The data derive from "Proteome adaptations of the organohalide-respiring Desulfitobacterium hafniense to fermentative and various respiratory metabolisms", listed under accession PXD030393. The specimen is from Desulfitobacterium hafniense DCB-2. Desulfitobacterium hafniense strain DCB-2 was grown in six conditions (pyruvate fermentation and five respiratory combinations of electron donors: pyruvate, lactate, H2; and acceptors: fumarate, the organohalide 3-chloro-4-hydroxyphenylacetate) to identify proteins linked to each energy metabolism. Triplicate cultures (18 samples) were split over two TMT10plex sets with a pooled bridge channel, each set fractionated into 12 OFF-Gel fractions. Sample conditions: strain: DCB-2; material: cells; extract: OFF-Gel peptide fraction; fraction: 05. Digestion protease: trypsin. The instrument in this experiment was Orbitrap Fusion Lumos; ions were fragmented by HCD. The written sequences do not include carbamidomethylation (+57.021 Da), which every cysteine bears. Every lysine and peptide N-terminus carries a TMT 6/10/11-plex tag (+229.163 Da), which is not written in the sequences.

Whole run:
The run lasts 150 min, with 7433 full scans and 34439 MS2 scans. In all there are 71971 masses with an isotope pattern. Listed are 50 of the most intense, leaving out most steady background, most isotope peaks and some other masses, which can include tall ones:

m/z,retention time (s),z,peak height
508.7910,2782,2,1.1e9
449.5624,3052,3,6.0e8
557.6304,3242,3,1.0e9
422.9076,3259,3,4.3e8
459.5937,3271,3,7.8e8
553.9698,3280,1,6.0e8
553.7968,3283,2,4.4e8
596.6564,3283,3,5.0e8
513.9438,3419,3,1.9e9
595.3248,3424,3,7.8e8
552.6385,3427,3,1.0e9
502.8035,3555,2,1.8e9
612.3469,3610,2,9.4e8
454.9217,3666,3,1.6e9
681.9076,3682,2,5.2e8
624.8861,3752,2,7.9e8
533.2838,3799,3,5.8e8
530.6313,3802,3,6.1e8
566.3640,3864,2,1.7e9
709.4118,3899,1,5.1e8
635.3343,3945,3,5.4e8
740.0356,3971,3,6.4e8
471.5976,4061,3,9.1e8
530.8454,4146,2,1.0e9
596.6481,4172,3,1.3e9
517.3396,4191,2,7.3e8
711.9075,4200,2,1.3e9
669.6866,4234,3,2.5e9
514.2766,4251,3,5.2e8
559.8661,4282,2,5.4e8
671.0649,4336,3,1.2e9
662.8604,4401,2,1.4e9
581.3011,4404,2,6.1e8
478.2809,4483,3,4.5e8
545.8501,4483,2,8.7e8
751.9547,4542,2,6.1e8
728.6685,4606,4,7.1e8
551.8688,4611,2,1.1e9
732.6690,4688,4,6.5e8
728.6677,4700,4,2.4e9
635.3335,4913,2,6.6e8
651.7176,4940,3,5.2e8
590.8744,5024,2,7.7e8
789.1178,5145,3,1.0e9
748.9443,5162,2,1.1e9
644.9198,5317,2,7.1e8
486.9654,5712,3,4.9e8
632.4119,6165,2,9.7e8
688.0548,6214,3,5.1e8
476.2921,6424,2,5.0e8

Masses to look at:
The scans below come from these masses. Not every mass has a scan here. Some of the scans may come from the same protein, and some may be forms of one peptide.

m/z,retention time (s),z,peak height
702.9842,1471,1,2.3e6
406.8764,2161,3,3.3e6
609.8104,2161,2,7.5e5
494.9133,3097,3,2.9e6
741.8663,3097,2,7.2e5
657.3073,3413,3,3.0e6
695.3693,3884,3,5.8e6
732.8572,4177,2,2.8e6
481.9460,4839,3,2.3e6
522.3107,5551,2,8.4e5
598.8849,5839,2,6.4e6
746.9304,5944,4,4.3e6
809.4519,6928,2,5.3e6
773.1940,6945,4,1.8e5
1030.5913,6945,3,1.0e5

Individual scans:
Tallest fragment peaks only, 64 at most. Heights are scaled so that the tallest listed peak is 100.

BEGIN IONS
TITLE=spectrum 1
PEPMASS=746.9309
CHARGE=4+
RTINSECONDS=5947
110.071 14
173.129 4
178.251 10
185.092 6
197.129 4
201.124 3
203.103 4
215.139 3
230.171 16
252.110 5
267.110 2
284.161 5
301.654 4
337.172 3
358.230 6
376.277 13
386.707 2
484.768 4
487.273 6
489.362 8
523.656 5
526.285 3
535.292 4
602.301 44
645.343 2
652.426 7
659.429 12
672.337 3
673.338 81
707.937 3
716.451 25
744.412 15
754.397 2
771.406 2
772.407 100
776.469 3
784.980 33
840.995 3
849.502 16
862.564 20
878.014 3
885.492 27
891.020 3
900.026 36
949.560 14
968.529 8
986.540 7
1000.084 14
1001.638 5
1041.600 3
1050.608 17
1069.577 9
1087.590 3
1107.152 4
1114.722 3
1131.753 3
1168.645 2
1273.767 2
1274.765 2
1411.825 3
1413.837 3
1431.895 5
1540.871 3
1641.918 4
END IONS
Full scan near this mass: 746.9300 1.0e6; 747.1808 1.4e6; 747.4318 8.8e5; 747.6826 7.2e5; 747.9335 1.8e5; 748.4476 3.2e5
Proposed peptide: QEDAVITTVTEHNSVLRPLYLK 99%
Source protein: cysteine desulfurase (Dhaf_3910, B8FSD7)
Fragment ions:
* 772.407 = b5
* 673.338 = b4
* 602.301 = b3
* 900.026 = y13++
* 784.980 = y11++
* 885.492 = b6
* 716.451 = y10++
* 862.564 = y5
* 1050.608 = y16++
* 230.171 = whole tag
* 849.502 = y12++
* 744.412 = a5
* 110.071 = immonium H
* 1000.084 = y15++
* 949.560 = y14++
* 376.277 = y1
* 659.429 = y9++
* 1069.577 = b8-H2O
* 489.362 = y2
* 968.529 = b7-H2O
* 652.426 = y3
* 986.540 = b7
* 185.092 = internal TT-H2O
* 358.230 = b1
* 487.273 = b2
* 252.110 = internal HN
* 1001.638 = y6-NH3
* 1431.895 = y10
* 523.656 = y11+++
* 197.129 = internal IT-H2O
* 203.103 = internal TT
* 173.129 = internal TV-CO
* 1107.152 = y17++
* 201.124 = internal TV
* 776.469 = y11-NH3++
* 1131.753 = y7
* 1114.722 = y7-NH3
* 1087.590 = b8
* 840.995 = y12-NH3++
* 1041.600 = y16-H2O++
* 215.139 = internal IT
* 707.937 = y10-NH3++
* 891.020 = y13-H2O++
* 754.397 = b5-H2O
* 267.110 = internal EH
* 645.343 = a4
* 1168.645 = b9-H2O

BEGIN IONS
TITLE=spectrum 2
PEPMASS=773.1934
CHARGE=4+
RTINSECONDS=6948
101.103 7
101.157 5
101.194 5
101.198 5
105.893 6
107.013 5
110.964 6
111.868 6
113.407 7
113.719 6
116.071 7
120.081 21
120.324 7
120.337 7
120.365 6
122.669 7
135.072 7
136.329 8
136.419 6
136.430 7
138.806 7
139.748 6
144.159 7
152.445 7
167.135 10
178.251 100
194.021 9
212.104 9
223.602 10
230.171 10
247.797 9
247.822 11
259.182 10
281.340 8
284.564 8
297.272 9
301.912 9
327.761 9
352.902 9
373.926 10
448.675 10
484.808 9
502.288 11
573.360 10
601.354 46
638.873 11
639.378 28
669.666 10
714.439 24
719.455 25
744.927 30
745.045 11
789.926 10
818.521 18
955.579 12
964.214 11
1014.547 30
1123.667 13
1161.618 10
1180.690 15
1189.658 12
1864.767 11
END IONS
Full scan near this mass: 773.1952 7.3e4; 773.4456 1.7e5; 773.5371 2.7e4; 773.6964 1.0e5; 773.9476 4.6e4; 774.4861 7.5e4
Proposed peptide: GSQVIGENFLTLIPNPGPAHVIETK 99%
Source protein: histidine kinase (Dhaf_1240, B8G182)
Fragment ions:
* 601.354 = b4
* 1014.547 = b8
* 744.927 = y12++
* 639.378 = y10++
* 719.455 = y4
* 714.439 = b5
* 120.081 = immonium F
* 818.521 = y5
* 1180.690 = y9
* 1123.667 = y8
* 955.579 = y6
* 502.288 = b3
* 573.360 = a4
* 230.171 = whole tag
* 1161.618 = b9

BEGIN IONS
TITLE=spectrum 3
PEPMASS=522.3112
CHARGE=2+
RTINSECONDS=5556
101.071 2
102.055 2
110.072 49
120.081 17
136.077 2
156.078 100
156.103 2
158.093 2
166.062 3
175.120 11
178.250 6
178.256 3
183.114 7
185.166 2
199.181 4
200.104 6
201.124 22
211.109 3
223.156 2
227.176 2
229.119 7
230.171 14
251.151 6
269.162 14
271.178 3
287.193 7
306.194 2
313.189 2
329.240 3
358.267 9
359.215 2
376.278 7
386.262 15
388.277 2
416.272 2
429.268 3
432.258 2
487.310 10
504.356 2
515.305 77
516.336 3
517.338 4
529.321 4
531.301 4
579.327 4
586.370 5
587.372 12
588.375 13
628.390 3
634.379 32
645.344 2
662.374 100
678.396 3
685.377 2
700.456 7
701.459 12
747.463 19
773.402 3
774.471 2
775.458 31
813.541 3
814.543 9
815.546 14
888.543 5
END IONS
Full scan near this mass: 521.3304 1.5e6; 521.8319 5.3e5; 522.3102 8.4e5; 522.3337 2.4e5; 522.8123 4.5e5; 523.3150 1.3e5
Proposed peptide: GVEFILH 98%
Source protein: cysteine desulfurase (Dhaf_3910, B8FSD7)
Fragment ions:
* 662.374 = b4
* 156.078 = y1
* 515.305 = b3
* 110.072 = immonium H
* 634.379 = a4
* 775.458 = b5
* 201.124 = internal VE-CO
* 747.463 = a5
* 120.081 = immonium F
* 386.262 = b2
* 269.162 = y2
* 230.171 = whole tag
* 487.310 = a3
* 358.267 = a2
* 287.193 = b1
* 229.119 = internal VE
* 251.151 = y2-H2O
* 888.543 = b6
* 529.321 = y4
* 199.181 = internal IL-CO
* 211.109 = internal VE-H2O
* 227.176 = internal IL
* 102.055 = immonium E

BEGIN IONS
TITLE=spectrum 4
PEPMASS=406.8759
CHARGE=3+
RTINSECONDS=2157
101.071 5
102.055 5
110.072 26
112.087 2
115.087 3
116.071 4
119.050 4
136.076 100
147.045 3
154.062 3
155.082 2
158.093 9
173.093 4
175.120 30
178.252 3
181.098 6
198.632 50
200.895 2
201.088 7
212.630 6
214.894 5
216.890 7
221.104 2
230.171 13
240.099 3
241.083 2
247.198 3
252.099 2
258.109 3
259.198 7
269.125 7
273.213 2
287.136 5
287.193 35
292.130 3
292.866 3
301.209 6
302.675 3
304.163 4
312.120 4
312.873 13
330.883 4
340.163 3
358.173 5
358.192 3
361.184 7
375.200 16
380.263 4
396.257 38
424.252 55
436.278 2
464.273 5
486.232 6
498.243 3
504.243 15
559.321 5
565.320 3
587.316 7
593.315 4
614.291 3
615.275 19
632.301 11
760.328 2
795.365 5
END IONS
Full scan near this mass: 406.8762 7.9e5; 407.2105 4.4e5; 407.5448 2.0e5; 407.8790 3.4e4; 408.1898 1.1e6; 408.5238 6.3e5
Proposed peptide: GHYQEAER 99%
Source protein: histidine kinase (Dhaf_1240, B8G182)
Fragment ions:
* 136.076 = immonium Y
* 424.252 = b2
* 396.257 = a2
* 287.193 = b1
* 175.120 = y1
* 110.072 = immonium H
* 615.275 = y5-NH3
* 375.200 = y3
* 504.243 = y4
* 230.171 = whole tag
* 632.301 = y5
* 158.093 = y1-NH3
* 201.088 = internal EA
* 259.198 = a1
* 587.316 = b3
* 212.630 = b2++
* 486.232 = y4-H2O
* 287.136 = y2-NH3
* 559.321 = a3
* 795.365 = y6
* 102.055 = immonium E
* 101.071 = immonium Q
* 358.173 = y3-NH3
* 173.093 = internal EA-CO
* 304.163 = y2
* 614.291 = y5-H2O
* 358.192 = b4++
* 240.099 = internal QE-H2O
* 258.109 = internal QE
* 292.130 = internal YQ
* 112.087 = immonium R-NH3

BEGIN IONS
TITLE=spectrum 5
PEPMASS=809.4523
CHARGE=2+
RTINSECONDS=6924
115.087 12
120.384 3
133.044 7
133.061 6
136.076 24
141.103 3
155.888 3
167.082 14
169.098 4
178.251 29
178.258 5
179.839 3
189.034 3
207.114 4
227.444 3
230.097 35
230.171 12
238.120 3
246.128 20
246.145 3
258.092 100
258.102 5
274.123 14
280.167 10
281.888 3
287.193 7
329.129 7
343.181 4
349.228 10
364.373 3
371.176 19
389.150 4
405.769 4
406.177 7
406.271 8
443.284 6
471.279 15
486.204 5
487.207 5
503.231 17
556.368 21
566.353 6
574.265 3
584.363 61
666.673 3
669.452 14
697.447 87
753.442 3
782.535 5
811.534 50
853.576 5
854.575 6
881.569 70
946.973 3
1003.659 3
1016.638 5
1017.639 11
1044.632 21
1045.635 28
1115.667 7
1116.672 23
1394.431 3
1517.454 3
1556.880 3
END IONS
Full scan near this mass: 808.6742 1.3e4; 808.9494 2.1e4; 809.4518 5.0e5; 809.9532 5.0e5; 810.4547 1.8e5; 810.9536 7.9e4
Proposed peptide: not identified

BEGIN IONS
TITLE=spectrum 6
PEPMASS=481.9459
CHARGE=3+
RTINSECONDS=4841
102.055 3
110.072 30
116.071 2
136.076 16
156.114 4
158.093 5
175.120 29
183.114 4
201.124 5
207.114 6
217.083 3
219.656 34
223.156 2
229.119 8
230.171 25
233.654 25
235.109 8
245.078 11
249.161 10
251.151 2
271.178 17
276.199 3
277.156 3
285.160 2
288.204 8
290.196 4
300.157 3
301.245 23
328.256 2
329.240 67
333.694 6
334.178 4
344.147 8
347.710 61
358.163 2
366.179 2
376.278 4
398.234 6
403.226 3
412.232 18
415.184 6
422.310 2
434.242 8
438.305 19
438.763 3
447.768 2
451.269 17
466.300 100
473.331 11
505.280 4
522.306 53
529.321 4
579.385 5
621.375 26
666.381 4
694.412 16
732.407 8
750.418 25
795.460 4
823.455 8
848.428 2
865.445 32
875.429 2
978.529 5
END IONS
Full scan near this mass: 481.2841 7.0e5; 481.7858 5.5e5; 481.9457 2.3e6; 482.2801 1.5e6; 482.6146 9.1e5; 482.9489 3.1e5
Proposed peptide: VHLDEVAYIR 99%
Source protein: Transcriptional repressor NrdR (nrdR, B8G0R5)
Fragment ions:
* 466.300 = b2
* 329.240 = b1
* 347.710 = b4++
* 522.306 = y4
* 865.445 = y7
* 110.072 = immonium H
* 175.120 = y1
* 621.375 = y5
* 230.171 = whole tag
* 233.654 = b2++
* 750.418 = y6
* 301.245 = a1
* 438.305 = a2
* 412.232 = b5++
* 451.269 = y3
* 271.178 = y2-NH3
* 136.076 = immonium Y
* 694.412 = b4
* 245.078 = internal DE
* 249.161 = internal YI-CO
* 229.119 = internal LD
* 288.204 = y2
* 823.455 = b5
* 235.109 = internal AY
* 434.242 = y3-NH3
* 732.407 = y6-H2O
* 344.147 = internal DEV
* 207.114 = internal AY-CO
* 415.184 = internal DEVA
* 201.124 = internal LD-CO
* 158.093 = y1-NH3
* 978.529 = y8
* 579.385 = b3
* 290.196 = b3++
* 334.178 = internal VAY
* 795.460 = a5
* 505.280 = y4-NH3
* 300.157 = internal EVA
* 217.083 = internal DE-CO
* 277.156 = internal YI
* 102.055 = immonium E
* 403.226 = b5-H2O++
* 366.179 = internal HLD
* 358.163 = internal LDE
* 223.156 = internal HL-CO
* 251.151 = internal HL

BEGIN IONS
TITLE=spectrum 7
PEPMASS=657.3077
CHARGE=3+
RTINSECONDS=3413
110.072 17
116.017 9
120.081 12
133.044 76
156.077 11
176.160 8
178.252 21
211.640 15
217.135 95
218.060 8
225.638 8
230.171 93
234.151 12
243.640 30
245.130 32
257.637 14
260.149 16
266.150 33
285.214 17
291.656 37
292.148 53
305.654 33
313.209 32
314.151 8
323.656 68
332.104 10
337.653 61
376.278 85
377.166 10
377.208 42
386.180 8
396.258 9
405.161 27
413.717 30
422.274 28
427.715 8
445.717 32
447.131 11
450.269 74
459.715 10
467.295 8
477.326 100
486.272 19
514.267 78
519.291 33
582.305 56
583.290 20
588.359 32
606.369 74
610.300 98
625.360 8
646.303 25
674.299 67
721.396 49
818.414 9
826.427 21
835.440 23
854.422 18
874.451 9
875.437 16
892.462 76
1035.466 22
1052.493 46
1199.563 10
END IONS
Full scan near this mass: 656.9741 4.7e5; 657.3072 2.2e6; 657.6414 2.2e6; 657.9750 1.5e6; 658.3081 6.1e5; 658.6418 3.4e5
Proposed peptide: M[Oxidation]HCPFCGNDETK 99%
Source protein: Transcriptional repressor NrdR (nrdR, B8G0R5)
Fragment ions:
* 477.326 = y2
* 610.300 = b3-CH4SO
* 217.135 = internal PF-CO
* 230.171 = whole tag
* 376.278 = y1
* 514.267 = b2
* 133.044 = immonium C(cam)
* 892.462 = y6
* 450.269 = b2-CH4SO
* 606.369 = y3
* 674.299 = b3
* 337.653 = b3++
* 721.396 = y4
* 1052.493 = y7
* 377.208 = b1
* 588.359 = y3-H2O
* 245.130 = internal PF
* 405.161 = internal CPF
* 646.303 = a3
* 835.440 = y5
* 1035.466 = y7-NH3
* 486.272 = a2
* 854.422 = b5-CH4SO
* 110.072 = immonium H
* 875.437 = y6-NH3
* 257.637 = b2++
* 120.081 = immonium F
* 447.131 = internal CGND
* 459.715 = b5++
* 332.104 = internal CGN
* 1199.563 = y8
* 874.451 = y6-H2O
* 818.414 = y5-NH3
* 386.180 = b4++
* 218.060 = internal CG

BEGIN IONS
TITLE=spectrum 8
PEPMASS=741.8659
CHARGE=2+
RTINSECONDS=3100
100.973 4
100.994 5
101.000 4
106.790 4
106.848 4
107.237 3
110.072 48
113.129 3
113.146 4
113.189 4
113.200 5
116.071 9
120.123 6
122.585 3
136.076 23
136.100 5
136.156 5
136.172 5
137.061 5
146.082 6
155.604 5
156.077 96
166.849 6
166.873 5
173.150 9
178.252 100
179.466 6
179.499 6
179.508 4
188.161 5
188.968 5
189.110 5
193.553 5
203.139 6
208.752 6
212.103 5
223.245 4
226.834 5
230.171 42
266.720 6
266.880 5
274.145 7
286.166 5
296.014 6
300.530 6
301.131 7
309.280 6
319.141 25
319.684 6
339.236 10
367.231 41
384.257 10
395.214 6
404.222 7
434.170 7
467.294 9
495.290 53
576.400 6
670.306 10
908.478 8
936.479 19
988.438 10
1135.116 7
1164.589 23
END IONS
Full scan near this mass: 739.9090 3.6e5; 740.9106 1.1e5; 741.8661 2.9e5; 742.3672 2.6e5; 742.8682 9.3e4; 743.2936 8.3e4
Proposed peptide: HQPGTGEIDYH 99%
Source protein: Hydroxypyruvate isomerase (Dhaf_1174, B8G117)
Fragment ions:
* 156.077 = y1
* 495.290 = b2
* 110.072 = immonium H
* 230.171 = whole tag
* 367.231 = b1
* 319.141 = y2
* 136.076 = immonium Y
* 1164.589 = b9
* 936.479 = b7
* 339.236 = a1
* 988.438 = y9
* 467.294 = a2
* 908.478 = a7
* 404.222 = b6++
* 301.131 = y2-H2O
* 434.170 = y3
* 395.214 = b6-H2O++

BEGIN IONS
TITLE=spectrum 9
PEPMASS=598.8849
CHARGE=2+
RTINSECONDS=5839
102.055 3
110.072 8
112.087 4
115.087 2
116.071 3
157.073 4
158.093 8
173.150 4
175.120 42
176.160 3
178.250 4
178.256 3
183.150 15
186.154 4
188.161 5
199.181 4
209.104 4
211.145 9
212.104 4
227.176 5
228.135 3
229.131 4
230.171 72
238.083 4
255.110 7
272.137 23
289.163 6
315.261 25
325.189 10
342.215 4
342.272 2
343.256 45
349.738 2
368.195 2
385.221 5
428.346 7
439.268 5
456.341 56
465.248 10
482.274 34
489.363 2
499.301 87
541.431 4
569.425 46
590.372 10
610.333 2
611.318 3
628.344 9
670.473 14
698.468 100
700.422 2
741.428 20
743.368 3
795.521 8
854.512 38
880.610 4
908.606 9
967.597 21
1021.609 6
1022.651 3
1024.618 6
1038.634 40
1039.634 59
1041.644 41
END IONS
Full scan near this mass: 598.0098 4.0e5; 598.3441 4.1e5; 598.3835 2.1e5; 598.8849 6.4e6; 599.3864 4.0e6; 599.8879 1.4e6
Proposed peptide: LLLEPLNR 99%
Source protein: Hydroxypyruvate isomerase (Dhaf_1174, B8G117)
Fragment ions:
* 698.468 = b4
* 499.301 = y4
* 230.171 = whole tag
* 456.341 = b2
* 569.425 = b3
* 343.256 = b1
* 175.120 = y1
* 854.512 = y7
* 482.274 = y4-NH3
* 315.261 = a1
* 272.137 = y2-NH3
* 741.428 = y6
* 183.150 = internal PL-CO
* 670.473 = a4
* 325.189 = internal PLN
* 590.372 = precursor-NH3++
* 211.145 = internal PL
* 908.606 = b6
* 628.344 = y5
* 795.521 = b5
* 158.093 = y1-NH3
* 428.346 = a2
* 289.163 = y2
* 227.176 = internal LL
* 385.221 = y3-NH3
* 880.610 = a6
* 112.087 = immonium R-NH3
* 199.181 = internal LL-CO
* 541.431 = a3
* 102.055 = immonium E
* 611.318 = y5-NH3
* 1022.651 = b7
* 228.135 = internal LN
* 610.333 = y5-H2O

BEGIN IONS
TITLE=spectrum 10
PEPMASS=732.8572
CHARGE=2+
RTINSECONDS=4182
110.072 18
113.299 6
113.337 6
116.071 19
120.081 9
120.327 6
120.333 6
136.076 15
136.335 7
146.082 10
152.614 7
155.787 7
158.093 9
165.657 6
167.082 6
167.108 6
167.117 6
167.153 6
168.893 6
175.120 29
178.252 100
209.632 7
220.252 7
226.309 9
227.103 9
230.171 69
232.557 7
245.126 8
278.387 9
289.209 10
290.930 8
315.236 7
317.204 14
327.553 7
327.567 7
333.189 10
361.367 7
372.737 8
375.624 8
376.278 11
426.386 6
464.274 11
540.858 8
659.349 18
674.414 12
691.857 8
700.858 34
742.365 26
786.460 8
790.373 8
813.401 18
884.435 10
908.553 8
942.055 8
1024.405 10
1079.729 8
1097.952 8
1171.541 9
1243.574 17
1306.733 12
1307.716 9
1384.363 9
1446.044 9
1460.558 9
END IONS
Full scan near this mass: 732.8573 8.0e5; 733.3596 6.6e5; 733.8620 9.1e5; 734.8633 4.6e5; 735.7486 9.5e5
Proposed peptide: SFYDAAM[Oxidation]TASR 99%
Source protein: cysteine desulfurase (Dhaf_3910, B8FSD7)
Fragment ions:
* 230.171 = whole tag
* 700.858 = precursor-CH4SO++
* 175.120 = y1
* 742.365 = b4
* 659.349 = y7-CH4SO
* 813.401 = b5
* 136.076 = immonium Y
* 317.204 = b1
* 464.274 = b2
* 333.189 = y3
* 289.209 = a1
* 884.435 = b6
* 158.093 = y1-NH3
* 120.081 = immonium F
* 245.126 = y2-NH3

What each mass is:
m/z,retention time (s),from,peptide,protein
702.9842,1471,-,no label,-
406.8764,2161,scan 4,GHYQEAER,histidine kinase (B8G182)
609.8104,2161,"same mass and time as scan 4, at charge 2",GHYQEAER,histidine kinase (B8G182)
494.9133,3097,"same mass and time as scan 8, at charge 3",HQPGTGEIDYH,Hydroxypyruvate isomerase (B8G117)
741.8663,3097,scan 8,HQPGTGEIDYH,Hydroxypyruvate isomerase (B8G117)
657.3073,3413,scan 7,M[Oxidation]HCPFCGNDETK,nrdR
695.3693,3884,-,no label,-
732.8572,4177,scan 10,SFYDAAM[Oxidation]TASR,cysteine desulfurase (B8FSD7)
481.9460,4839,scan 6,VHLDEVAYIR,nrdR
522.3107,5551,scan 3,GVEFILH,cysteine desulfurase (B8FSD7)
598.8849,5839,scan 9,LLLEPLNR,Hydroxypyruvate isomerase (B8G117)
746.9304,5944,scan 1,QEDAVITTVTEHNSVLRPLYLK,cysteine desulfurase (B8FSD7)
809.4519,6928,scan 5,no label,-
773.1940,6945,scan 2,GSQVIGENFLTLIPNPGPAHVIETK,histidine kinase (B8G182)
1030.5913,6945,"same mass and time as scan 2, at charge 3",GSQVIGENFLTLIPNPGPAHVIETK,histidine kinase (B8G182)

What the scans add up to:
- Scans 1, 3 and 10: 3 peptides of cysteine desulfurase (Dhaf_3910, B8FSD7). These scans cover residues 34-44, 85-106 and 253-259 of its 376 residues.
- Scans 2 and 4: 2 peptides of histidine kinase (Dhaf_1240, B8G182). These scans cover residues 248-272 and 351-358 of its 541 residues.
- Scans 6 and 7: 2 peptides of Transcriptional repressor NrdR (nrdR, B8G0R5). These scans cover residues 1-12 and 117-126 of its 154 residues.
- Scans 8 and 9: 2 peptides of Hydroxypyruvate isomerase (Dhaf_1174, B8G117). These scans cover residues 144-151 and 216-226 of its 262 residues.